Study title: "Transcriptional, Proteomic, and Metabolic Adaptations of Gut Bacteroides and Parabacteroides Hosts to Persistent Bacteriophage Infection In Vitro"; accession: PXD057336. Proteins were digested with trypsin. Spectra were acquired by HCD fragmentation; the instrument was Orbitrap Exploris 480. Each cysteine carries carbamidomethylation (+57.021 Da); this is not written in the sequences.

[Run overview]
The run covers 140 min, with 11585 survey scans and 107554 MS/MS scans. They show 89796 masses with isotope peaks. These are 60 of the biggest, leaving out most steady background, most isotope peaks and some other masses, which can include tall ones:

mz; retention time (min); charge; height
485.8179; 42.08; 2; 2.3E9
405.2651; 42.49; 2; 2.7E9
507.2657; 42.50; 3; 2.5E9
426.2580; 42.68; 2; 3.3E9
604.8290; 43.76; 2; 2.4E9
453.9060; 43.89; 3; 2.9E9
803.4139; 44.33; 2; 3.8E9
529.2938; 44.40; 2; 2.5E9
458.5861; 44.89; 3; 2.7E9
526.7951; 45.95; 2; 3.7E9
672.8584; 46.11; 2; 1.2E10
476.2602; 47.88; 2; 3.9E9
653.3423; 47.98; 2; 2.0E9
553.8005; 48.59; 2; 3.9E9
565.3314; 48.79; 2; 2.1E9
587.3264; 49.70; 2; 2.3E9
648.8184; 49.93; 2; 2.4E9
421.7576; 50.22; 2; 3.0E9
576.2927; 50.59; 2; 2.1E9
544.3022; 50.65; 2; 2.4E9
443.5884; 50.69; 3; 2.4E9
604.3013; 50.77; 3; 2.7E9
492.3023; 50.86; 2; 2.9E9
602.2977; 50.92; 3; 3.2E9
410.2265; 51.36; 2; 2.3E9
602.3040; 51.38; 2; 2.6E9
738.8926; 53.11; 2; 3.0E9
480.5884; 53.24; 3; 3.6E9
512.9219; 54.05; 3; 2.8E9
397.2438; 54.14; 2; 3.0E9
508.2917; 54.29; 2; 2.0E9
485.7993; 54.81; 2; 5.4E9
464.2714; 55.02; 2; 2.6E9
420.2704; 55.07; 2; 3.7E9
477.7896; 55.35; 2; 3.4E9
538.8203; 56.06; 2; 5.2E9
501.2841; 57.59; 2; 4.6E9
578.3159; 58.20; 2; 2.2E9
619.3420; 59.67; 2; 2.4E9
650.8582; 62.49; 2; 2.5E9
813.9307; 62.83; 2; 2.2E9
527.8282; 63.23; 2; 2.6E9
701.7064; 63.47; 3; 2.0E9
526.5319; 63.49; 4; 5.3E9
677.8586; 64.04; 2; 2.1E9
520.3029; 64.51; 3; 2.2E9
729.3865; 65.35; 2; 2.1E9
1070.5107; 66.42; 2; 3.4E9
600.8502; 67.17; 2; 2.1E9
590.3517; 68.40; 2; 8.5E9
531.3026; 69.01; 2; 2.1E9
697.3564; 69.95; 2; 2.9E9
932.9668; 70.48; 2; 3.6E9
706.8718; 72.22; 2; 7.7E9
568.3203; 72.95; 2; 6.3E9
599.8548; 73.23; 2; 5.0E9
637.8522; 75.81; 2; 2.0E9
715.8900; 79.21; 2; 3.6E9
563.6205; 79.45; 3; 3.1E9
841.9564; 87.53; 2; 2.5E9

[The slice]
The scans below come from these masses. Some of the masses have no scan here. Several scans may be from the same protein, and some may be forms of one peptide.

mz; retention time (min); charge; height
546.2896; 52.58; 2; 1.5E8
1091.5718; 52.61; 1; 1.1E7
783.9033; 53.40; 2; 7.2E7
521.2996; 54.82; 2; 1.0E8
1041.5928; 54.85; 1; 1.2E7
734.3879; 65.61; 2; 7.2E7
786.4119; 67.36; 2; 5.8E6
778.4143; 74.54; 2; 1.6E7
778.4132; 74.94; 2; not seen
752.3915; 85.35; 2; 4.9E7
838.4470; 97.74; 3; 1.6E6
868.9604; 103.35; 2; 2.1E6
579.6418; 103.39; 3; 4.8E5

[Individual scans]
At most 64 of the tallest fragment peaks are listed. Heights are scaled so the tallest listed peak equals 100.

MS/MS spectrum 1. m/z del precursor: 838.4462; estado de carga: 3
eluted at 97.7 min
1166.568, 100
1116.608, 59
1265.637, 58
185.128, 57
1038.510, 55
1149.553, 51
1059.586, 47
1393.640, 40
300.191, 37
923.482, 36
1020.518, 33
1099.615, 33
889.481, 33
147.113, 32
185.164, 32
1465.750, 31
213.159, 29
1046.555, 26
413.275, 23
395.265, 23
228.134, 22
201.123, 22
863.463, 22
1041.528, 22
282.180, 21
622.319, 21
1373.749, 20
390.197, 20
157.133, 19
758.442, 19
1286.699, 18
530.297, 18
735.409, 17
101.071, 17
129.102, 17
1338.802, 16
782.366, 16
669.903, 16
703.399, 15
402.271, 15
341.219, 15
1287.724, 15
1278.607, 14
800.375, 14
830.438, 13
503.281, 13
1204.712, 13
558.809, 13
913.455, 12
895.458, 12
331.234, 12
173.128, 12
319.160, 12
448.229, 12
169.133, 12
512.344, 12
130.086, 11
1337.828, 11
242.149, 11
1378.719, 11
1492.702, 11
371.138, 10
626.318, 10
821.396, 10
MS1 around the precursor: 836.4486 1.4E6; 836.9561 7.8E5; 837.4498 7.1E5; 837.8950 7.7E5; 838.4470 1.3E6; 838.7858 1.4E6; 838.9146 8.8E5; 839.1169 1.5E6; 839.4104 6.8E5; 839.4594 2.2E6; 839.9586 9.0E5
Fragment annotation: 147.113: y1, 622.319: y6, 735.409: y7, 863.463: y8, 1059.586: y10, 530.297: y10^2, 1116.608: y11, 558.809: y11^2, 1286.699: y13, 1373.749: y14, 800.375: b8, 913.455: b9, 1041.528: b10, 129.102: y1-H2O, 130.086: y1-NH3, 782.366: b8-H2O, 895.458: b9-H2O, 101.071: a1, 228.134: internal GLG, 341.219: internal IQV, 626.318: internal PEGTIQ
Assignment: QSISPEGTIQVSGLGPVQLSGMTVK, probability 0.90
Source protein: Capsule biosynthesis protein (DWW10_20965, A0A412XV36, Bacteroides intestinalis)
Apparently also in the isolation window: LAVDEEMMNEIAAIK/2 at m/z 838.91, with 185.128: b2, 331.234: y3, 402.271: y4, 758.442: y7, 889.481: y8, 1020.518: y9, 1278.607: y11, 1393.640: y12, 1492.702: y13

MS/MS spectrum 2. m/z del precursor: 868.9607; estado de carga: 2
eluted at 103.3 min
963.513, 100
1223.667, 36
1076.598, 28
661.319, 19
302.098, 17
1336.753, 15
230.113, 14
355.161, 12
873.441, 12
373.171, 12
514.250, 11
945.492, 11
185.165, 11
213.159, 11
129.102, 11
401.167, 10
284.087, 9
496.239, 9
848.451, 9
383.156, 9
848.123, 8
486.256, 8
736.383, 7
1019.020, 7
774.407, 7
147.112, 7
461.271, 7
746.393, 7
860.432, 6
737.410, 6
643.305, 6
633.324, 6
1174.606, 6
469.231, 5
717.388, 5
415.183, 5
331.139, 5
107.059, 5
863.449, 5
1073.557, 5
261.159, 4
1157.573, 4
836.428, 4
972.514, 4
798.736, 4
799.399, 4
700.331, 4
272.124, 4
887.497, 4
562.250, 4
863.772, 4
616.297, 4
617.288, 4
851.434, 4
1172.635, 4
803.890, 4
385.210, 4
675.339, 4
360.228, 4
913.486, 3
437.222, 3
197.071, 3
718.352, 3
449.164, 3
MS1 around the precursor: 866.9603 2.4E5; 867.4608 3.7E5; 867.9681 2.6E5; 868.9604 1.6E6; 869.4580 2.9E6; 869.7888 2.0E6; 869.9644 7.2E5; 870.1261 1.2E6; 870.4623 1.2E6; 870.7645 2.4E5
Fragment annotation: 147.112: y1, 461.271: y4, 963.513: y8, 1076.598: y9, 1223.667: y10, 1336.753: y11, 302.098: b3, 401.167: b4, 514.250: b5, 661.319: b6, 774.407: b7, 129.102: y1-H2O, 848.451: y7-H2O, 284.087: b3-H2O, 383.156: b4-H2O, 496.239: b5-H2O, 643.305: b6-H2O, 373.171: a4, 486.256: a5, 633.324: a6, 261.159: internal LF, 272.124: internal GDV, 360.228: internal VLF, 385.210: internal GDVL, 617.288: internal PEYIN
Assignment: EGDVLFIPEYINTVK, probability 0.99
Source protein: Capsule biosynthesis protein (DWW10_20965, A0A412XV36, Bacteroides intestinalis)
Apparently also in the isolation window: VLNDKFGILDGLM[Oxidation]TTVHSTTATQK/3 at m/z 869.45, with 213.159: b2, 717.388: b6, 736.383: y7, 873.441: y8, 887.497: b8, 972.514: y9, 1073.557: y10, 1172.635: b11, 1174.606: y11

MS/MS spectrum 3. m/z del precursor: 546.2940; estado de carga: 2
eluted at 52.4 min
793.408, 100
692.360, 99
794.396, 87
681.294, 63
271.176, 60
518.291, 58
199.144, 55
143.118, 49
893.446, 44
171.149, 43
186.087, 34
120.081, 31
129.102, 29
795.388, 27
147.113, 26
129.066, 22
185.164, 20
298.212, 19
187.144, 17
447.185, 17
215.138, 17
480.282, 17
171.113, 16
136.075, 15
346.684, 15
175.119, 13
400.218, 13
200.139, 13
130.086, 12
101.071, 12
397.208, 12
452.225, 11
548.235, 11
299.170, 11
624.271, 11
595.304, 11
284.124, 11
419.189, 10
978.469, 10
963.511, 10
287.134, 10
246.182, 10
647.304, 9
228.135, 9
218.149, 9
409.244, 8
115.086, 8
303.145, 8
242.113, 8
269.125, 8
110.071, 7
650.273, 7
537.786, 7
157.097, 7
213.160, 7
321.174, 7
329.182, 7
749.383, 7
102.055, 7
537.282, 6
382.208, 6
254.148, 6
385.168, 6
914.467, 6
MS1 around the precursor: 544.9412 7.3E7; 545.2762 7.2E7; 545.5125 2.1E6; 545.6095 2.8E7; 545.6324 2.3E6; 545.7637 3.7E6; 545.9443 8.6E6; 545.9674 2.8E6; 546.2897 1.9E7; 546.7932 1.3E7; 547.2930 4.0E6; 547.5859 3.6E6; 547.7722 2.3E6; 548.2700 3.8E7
Fragment annotation: 147.113: y1, 246.182: y2, 409.244: y3, 480.282: y4, 595.304: y5, 692.360: y6, 346.684: y6^2, 793.408: y7, 397.208: y7^2, 963.511: y9, 129.066: b2, 186.087: b3, 299.170: b4, 400.218: b5, 129.102: y1-H2O, 130.086: y1-NH3, 382.208: b5-H2O, 101.071: a2, 271.176: a4, 537.282: parent-H2O^2, 228.135: internal GGI, 284.124: internal PDA, 329.182: internal GGIT, 385.168: internal TPDA, 447.185: internal PDAY, 136.075: Y immonium, 537.786: parent-H2O^2 iso1
Assignment: AGGITPDAYVK, probability 0.90
Source protein: Capsule biosynthesis protein (DWW10_20965, A0A412XV36, Bacteroides intestinalis)
Apparently also in the isolation window: VVVIGGDNYR/2 at m/z 546.30, with 175.119: y1, 199.144: b2, 298.212: b3, 452.225: y3, 624.271: y5, 681.294: y6, 893.446: y8

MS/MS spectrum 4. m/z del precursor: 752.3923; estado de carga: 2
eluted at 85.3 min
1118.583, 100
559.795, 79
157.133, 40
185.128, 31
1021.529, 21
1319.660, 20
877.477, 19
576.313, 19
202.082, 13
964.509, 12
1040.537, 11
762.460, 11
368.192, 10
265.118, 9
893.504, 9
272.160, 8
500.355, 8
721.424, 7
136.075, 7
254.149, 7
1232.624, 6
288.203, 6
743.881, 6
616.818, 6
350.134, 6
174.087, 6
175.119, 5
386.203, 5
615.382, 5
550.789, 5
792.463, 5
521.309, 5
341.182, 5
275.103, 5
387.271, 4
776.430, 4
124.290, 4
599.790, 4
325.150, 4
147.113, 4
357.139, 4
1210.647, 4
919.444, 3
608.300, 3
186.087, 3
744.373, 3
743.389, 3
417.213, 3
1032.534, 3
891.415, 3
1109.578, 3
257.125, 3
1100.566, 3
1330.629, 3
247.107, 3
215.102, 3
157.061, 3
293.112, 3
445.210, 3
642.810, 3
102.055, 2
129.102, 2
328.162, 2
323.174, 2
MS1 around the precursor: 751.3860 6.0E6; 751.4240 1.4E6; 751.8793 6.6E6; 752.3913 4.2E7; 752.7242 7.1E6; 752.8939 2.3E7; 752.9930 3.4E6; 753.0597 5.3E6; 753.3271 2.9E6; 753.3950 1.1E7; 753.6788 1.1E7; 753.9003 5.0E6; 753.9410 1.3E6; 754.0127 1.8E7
Fragment annotation: 175.119: y1, 288.203: y2, 387.271: y3, 500.355: y4, 615.382: y5, 877.477: y7, 964.509: y8, 1021.529: y9, 1118.583: y10, 559.795: y10^2, 1232.624: y11, 616.818: y11^2, 1319.660: y12, 185.128: b2, 272.160: b3, 386.203: b4, 1100.566: y10-H2O, 550.789: y10-H2O^2, 608.300: y11-NH3^2, 254.149: b3-H2O, 368.192: b4-H2O, 157.133: a2, 743.389: parent-H2O^2, 743.881: parent-NH3^2, 174.087: internal SN-CO, 202.082: internal SN, 350.134: internal SDF, 357.139: internal PGSD
Assignment: AISNPGSDFDLVLR, probability 0.99
Source protein: Capsule biosynthesis protein (DWW10_20965, A0A412XV36, Bacteroides intestinalis)
Apparently also in the isolation window: VDNYKELGLNSETATVFNLK/3 at m/z 752.39, with 147.113: y1, 215.102: b2, 521.309: y4, 721.424: y6, 792.463: y7, 893.504: y8, 1032.534: b9, 1109.578: y10

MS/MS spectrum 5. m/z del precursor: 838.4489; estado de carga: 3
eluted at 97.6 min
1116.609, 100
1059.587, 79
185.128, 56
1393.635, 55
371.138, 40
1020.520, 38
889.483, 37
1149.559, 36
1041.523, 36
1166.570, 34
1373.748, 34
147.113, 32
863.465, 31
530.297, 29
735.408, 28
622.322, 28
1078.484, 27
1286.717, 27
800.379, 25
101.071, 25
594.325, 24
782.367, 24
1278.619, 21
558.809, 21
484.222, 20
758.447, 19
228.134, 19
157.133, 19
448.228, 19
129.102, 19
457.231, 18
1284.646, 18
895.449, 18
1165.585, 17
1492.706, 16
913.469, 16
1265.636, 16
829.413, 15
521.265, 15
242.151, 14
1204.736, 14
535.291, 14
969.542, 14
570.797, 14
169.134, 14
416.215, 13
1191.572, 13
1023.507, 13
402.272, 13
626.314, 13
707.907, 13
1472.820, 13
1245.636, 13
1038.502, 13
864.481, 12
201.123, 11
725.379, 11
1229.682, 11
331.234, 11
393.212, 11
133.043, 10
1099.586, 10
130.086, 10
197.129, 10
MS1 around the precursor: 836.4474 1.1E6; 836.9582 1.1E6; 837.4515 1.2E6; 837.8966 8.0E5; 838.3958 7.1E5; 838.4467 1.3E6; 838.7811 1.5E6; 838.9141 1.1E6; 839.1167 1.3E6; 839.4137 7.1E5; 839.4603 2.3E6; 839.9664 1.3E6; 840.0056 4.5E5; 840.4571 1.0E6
The same precursor as scan 1 and at about the same time. The peaks in common include scan 1's y7, y8, y10, y10^2, y11, y11^2, y13 and y14.
Fragment annotation: 147.113: y1, 535.291: y5, 622.322: y6, 735.408: y7, 863.465: y8, 1059.587: y10, 530.297: y10^2, 1116.609: y11, 558.809: y11^2, 1286.717: y13, 1373.748: y14, 1472.820: y15, 416.215: b4, 800.379: b8, 913.469: b9, 1041.523: b10, 1284.646: b13, 129.102: y1-H2O, 130.086: y1-NH3, 1099.586: y11-NH3, 782.367: b8-H2O, 895.449: b9-H2O, 1023.507: b10-H2O, 101.071: a1, 169.134: internal PV-CO, 197.129: internal PV, 201.123: internal SI, 228.134: internal QV, 242.151: internal IQ, 626.314: internal PEGTIQ
Assignment: QSISPEGTIQVSGLGPVQLSGMTVK, probability 0.99
Source protein: Capsule biosynthesis protein (DWW10_20965, A0A412XV36, Bacteroides intestinalis)
Apparently also in the isolation window: LAVDEEMMNEIAAIK/2 at m/z 838.91, with 185.128: b2, 331.234: y3, 402.272: y4, 889.483: y8, 1020.520: y9, 1149.559: y10, 1393.635: y12, 1492.706: y13

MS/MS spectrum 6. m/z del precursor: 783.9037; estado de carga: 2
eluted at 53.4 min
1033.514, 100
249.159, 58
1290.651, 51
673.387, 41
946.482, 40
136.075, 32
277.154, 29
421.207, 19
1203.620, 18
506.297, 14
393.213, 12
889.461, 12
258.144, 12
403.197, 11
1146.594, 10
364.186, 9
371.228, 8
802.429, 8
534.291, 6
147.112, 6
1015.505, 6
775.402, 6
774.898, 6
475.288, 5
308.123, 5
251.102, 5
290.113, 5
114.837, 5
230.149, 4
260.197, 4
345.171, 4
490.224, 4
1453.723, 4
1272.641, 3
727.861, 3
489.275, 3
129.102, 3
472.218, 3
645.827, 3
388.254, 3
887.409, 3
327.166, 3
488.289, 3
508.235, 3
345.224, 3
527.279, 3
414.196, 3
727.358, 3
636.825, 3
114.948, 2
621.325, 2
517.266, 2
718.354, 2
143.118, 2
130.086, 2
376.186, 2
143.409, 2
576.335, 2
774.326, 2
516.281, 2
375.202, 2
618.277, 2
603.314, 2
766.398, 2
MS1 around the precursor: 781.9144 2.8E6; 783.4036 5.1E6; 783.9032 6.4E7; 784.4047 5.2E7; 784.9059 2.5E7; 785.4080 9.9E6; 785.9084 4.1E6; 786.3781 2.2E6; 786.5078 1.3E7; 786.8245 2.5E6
Fragment annotation: 147.112: y1, 260.197: y2, 388.254: y3, 475.288: y4, 576.335: y5, 673.387: y6, 802.429: y7, 889.461: y8, 946.482: y9, 1033.514: y10, 517.266: y10^2, 1146.594: y11, 1203.620: y12, 1290.651: y13, 645.827: y13^2, 1453.723: y14, 727.358: y14^2, 277.154: b2, 364.186: b3, 421.207: b4, 534.291: b5, 621.325: b6, 129.102: y1-H2O, 130.086: y1-NH3, 371.228: y3-NH3, 1015.505: y10-H2O, 1272.641: y13-H2O, 636.825: y13-H2O^2, 718.354: y14-H2O^2, 403.197: b4-H2O, 516.281: b5-H2O, 603.314: b6-H2O, 249.159: a2, 393.213: a4, 506.297: a5, 774.898: parent-H2O^2, 251.102: internal YS, 258.144: internal SGI, 290.113: internal YSG-H2O, 308.123: internal YSG, 414.196: internal PTSQ, 527.279: internal PTSQI, 136.075: Y immonium, 727.861: y14^2 iso1, 775.402: parent-H2O^2 iso1
Assignment: IYSGISGSEPTSQIK, probability 0.99
Source protein: Capsule biosynthesis protein (DWW10_20965, A0A412XV36, Bacteroides intestinalis)

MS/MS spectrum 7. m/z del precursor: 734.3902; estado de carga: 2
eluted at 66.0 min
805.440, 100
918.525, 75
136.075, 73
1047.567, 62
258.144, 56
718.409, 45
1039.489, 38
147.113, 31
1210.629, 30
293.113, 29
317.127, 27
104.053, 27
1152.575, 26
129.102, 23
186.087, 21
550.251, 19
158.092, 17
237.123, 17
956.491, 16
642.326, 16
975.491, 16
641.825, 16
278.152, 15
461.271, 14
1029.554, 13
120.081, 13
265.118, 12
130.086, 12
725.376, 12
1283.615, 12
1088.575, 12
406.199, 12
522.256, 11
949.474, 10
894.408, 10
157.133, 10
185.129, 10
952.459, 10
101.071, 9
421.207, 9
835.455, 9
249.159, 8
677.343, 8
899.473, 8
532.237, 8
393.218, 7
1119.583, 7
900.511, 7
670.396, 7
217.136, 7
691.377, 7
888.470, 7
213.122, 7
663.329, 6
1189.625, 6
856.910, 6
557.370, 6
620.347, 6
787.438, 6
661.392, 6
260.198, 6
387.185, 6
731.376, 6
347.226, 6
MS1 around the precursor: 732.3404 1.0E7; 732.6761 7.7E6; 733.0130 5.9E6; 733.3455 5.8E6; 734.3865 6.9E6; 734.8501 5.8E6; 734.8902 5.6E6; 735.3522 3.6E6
Fragment annotation: 147.113: y1, 347.226: y3, 461.271: y4, 661.392: y6, 718.409: y7, 805.440: y8, 918.525: y9, 1047.567: y10, 1210.629: y11, 258.144: b3, 421.207: b4, 550.251: b5, 663.329: b6, 129.102: y1-H2O, 130.086: y1-NH3, 900.511: y9-H2O, 1029.554: y10-H2O, 532.237: b5-H2O, 522.256: a5, 725.376: parent-H2O^2, 265.118: internal YE-CO, 293.113: internal YE, 387.185: internal ELSG, 406.199: internal LYE, 136.075: Y immonium
Assignment: SGLYELSGTVNTVK, probability 0.99
Source protein: Capsule biosynthesis protein (DWW10_20965, A0A412XV36, Bacteroides intestinalis)
Apparently also in the isolation window: NAMLSNM[Oxidation]ACSLIK/2 at m/z 734.85, with 186.087: b2, 260.198: y2, 317.127: b3, 620.347: y5, 691.377: y6, 952.459: y8, 1039.489: y9, 1152.575: y10, 1283.615: y11

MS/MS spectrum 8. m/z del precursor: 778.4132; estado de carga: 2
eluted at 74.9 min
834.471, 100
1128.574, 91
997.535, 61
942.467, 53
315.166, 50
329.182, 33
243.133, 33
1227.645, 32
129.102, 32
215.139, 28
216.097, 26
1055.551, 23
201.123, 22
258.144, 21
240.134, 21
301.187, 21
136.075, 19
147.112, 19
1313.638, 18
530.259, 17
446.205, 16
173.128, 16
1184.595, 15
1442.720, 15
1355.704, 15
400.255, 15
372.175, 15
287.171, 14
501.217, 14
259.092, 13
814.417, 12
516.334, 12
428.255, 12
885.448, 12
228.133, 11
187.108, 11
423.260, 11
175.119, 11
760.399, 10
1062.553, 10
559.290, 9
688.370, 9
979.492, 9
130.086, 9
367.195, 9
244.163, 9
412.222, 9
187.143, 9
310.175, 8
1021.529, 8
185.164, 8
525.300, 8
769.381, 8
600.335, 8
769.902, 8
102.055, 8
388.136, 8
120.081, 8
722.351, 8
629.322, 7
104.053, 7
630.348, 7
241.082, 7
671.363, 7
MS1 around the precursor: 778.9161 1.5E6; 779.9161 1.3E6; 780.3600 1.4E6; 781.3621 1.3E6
Fragment annotation: 147.112: y1, 310.175: y2, 423.260: y3, 834.471: y7, 997.535: y8, 1128.574: y9, 1227.645: y10, 1355.704: y12, 1442.720: y13, 201.123: b2, 258.144: b3, 329.182: b4, 428.255: b5, 559.290: b6, 722.351: b7, 129.102: y1-H2O, 130.086: y1-NH3, 240.134: b3-H2O, 173.128: a2, 301.187: a4, 400.255: a5, 769.902: parent-NH3^2, 216.097: internal NT, 228.133: internal GAV, 315.166: internal NTV, 412.222: internal PNTV, 525.300: internal PNTVL, 688.370: internal PNTVLY, 104.053: M immonium, 136.075: Y immonium
Assignment: ISGAVMYPNTVLYK, probability 0.99
Source protein: Capsule biosynthesis protein (DWW10_20965, A0A412XV36, Bacteroides intestinalis)
Apparently also in the isolation window: IEEELGANAVYGYK/2 at m/z 778.38, with 243.133: b2, 367.195: y3, 372.175: b3, 501.217: b4, 530.259: y4, 885.448: y8, 942.467: y9, 1055.551: y10, 1184.595: y11, 1313.638: y12

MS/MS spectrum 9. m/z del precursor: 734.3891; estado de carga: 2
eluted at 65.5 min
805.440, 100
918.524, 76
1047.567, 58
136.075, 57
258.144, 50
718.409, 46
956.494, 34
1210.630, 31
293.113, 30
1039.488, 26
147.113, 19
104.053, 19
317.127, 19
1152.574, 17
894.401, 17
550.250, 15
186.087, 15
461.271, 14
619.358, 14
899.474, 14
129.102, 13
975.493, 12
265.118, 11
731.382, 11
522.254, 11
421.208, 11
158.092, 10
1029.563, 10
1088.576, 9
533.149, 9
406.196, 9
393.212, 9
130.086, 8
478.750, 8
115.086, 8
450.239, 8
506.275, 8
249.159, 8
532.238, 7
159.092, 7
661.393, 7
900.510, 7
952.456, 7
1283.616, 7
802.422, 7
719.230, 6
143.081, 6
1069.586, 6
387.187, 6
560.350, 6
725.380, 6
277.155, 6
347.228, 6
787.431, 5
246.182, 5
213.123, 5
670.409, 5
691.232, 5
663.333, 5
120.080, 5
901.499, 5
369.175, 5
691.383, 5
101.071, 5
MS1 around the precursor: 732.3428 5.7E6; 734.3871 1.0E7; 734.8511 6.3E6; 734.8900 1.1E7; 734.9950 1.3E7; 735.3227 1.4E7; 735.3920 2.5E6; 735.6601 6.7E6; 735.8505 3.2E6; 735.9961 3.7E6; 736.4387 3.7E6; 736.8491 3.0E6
The same precursor as scan 7 and at about the same time. The peaks in common include that scan's y3, y4, y6, y7, y8, y9, y10 and y11.
Fragment annotation: 147.113: y1, 246.182: y2, 347.228: y3, 461.271: y4, 661.393: y6, 718.409: y7, 805.440: y8, 918.524: y9, 1047.567: y10, 1210.630: y11, 258.144: b3, 421.208: b4, 550.250: b5, 663.333: b6, 129.102: y1-H2O, 130.086: y1-NH3, 787.431: y8-H2O, 900.510: y9-H2O, 901.499: y9-NH3, 1029.563: y10-H2O, 532.238: b5-H2O, 393.212: a4, 522.254: a5, 725.380: parent-H2O^2, 249.159: internal LY-CO, 265.118: internal YE-CO, 277.155: internal LY, 293.113: internal YE, 387.187: internal ELSG, 406.196: internal LYE, 136.075: Y immonium
Assignment: SGLYELSGTVNTVK, probability 0.99
Source protein: Capsule biosynthesis protein (DWW10_20965, A0A412XV36, Bacteroides intestinalis)
Apparently also in the isolation window: NAMLSNM[Oxidation]ACSLIK/2 at m/z 734.85, with 186.087: b2, 317.127: b3, 691.383: y6, 952.456: y8, 1039.488: y9, 1152.574: y10, 1283.616: y11

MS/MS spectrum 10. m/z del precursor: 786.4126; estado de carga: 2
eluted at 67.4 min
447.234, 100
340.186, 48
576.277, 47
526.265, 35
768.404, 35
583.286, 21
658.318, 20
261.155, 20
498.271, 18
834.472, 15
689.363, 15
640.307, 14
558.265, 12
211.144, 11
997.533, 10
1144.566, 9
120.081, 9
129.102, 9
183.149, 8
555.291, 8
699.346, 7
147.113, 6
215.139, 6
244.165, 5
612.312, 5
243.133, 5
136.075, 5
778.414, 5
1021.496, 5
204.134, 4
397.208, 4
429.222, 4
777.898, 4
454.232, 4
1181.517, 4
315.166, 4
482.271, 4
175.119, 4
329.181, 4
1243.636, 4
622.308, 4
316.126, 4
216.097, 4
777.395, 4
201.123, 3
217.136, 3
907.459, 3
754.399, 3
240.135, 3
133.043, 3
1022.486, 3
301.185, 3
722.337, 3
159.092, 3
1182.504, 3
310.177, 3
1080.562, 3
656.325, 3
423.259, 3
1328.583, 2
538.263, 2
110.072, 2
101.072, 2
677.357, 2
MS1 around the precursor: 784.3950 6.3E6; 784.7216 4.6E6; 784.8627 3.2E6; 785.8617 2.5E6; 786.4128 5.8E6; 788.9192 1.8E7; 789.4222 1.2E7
Against scan 8, this peptide measures about 16.00 Da heavier. Shared peaks include scan 8's b2, b4, y1, y2, y3, y7 and y8. Shifted by that mass: that scan's y9 to 1144.566, y10 to 1243.636.
Fragment annotation: 147.113: y1, 310.177: y2, 423.259: y3, 834.472: y7, 997.533: y8, 1144.566: y9, 1243.636: y10, 201.123: b2, 329.181: b4, 129.102: y1-H2O, 240.135: b3-H2O, 301.185: a4, 777.395: parent-H2O^2, 777.898: parent-NH3^2, 136.075: Y immonium
Assignment: ISGAVM[Oxidation]YPNTVLYK, probability 0.90
Source protein: Capsule biosynthesis protein (DWW10_20965, A0A412XV36, Bacteroides intestinalis)

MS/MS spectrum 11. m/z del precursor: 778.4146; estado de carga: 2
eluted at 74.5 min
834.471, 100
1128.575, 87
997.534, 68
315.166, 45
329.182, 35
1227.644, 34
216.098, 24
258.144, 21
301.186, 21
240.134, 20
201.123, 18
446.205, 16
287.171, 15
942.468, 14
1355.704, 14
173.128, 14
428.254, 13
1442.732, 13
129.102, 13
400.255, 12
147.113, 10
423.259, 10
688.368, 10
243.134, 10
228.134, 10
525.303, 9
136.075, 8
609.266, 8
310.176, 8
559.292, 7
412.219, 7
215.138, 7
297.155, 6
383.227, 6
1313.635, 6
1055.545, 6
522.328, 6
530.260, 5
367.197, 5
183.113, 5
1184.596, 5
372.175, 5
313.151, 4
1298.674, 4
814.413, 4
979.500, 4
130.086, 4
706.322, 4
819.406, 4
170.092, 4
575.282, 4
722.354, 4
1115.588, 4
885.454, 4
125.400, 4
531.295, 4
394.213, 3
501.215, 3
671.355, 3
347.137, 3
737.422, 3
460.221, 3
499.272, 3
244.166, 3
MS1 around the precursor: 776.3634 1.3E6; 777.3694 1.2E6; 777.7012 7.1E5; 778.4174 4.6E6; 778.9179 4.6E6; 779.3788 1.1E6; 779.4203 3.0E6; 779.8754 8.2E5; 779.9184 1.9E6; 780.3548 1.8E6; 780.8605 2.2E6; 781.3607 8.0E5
The same precursor as scan 8 and at about the same time. Shared peaks include that scan's y2, y3, y7, y8, y9, y10, y12 and y13.
Fragment annotation: 147.113: y1, 310.176: y2, 423.259: y3, 522.328: y4, 737.422: y6, 834.471: y7, 997.534: y8, 499.272: y8^2, 1128.575: y9, 1227.644: y10, 1298.674: y11, 1355.704: y12, 1442.732: y13, 201.123: b2, 258.144: b3, 329.182: b4, 428.254: b5, 559.292: b6, 722.354: b7, 819.406: b8, 129.102: y1-H2O, 130.086: y1-NH3, 183.113: b2-H2O, 240.134: b3-H2O, 173.128: a2, 301.186: a4, 400.255: a5, 531.295: a6, 216.098: internal NT, 228.134: internal GAV, 297.155: internal NTV-H2O, 313.151: internal PNT, 315.166: internal NTV, 412.219: internal PNTV, 525.303: internal PNTVL, 688.368: internal PNTVLY, 136.075: Y immonium
Assignment: ISGAVMYPNTVLYK, probability 0.99
Source protein: Capsule biosynthesis protein (DWW10_20965, A0A412XV36, Bacteroides intestinalis)
Apparently also in the isolation window: IEEELGANAVYGYK/2 at m/z 778.38, with 243.134: b2, 367.197: y3, 372.175: b3, 501.215: b4, 530.260: y4, 814.413: y7, 942.468: y9, 1055.545: y10, 1184.596: y11, 1313.635: y12

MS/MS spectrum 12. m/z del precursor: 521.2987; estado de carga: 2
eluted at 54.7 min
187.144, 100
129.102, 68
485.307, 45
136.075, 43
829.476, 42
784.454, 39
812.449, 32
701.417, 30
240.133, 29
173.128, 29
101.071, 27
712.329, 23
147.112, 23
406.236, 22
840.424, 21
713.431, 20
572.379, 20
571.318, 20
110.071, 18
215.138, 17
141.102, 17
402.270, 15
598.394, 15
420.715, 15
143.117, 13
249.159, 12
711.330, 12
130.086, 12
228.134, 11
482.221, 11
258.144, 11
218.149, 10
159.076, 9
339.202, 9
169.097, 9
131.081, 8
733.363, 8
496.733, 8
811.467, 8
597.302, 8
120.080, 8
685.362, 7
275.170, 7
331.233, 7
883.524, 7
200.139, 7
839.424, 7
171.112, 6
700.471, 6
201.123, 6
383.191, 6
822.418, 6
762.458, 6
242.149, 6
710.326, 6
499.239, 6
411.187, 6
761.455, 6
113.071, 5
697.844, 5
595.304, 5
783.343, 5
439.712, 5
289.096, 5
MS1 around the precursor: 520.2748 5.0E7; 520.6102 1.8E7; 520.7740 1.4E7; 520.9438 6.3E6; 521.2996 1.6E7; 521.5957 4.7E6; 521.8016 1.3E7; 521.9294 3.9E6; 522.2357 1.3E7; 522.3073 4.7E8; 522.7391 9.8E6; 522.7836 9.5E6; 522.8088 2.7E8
Fragment annotation: 147.112: y1, 275.170: y2, 485.307: y4, 598.394: y5, 784.454: y7, 883.524: y8, 159.076: b2, 258.144: b3, 129.102: y1-H2O, 130.086: y1-NH3, 240.133: b3-H2O, 131.081: a2, 339.202: internal PLQ, 101.071: Q immonium
Assignment: GTVADIPLQK, probability 0.99
Source protein: Capsule biosynthesis protein (DWW10_20965, A0A412XV36, Bacteroides intestinalis)

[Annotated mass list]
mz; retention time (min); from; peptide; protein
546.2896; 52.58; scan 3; AGGITPDAYVK; Capsule biosynthesis protein (A0A412XV36)
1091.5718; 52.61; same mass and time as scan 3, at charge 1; AGGITPDAYVK; Capsule biosynthesis protein (A0A412XV36)
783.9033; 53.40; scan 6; IYSGISGSEPTSQIK; Capsule biosynthesis protein (A0A412XV36)
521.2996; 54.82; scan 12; GTVADIPLQK; Capsule biosynthesis protein (A0A412XV36)
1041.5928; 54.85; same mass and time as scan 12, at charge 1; GTVADIPLQK; Capsule biosynthesis protein (A0A412XV36)
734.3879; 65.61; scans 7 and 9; SGLYELSGTVNTVK; Capsule biosynthesis protein (A0A412XV36)
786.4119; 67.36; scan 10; ISGAVM[Oxidation]YPNTVLYK; Capsule biosynthesis protein (A0A412XV36)
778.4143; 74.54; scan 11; ISGAVMYPNTVLYK; Capsule biosynthesis protein (A0A412XV36)
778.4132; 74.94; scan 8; ISGAVMYPNTVLYK; Capsule biosynthesis protein (A0A412XV36)
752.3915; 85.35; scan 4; AISNPGSDFDLVLR; Capsule biosynthesis protein (A0A412XV36)
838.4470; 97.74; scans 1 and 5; QSISPEGTIQVSGLGPVQLSGMTVK; Capsule biosynthesis protein (A0A412XV36)
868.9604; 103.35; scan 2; EGDVLFIPEYINTVK; Capsule biosynthesis protein (A0A412XV36)
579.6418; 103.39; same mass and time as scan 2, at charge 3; EGDVLFIPEYINTVK; Capsule biosynthesis protein (A0A412XV36)

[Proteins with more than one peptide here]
- Scans 1, 2, 3, 4, 5, 6, 7, 8, 9, 10, 11 and 12: 8 peptides of Capsule biosynthesis protein (DWW10_20965, A0A412XV36, Bacteroides intestinalis). These scans cover residues 182-206, 219-233, 419-432, 474-483, 628-638 and 690-732 of its 820 residues.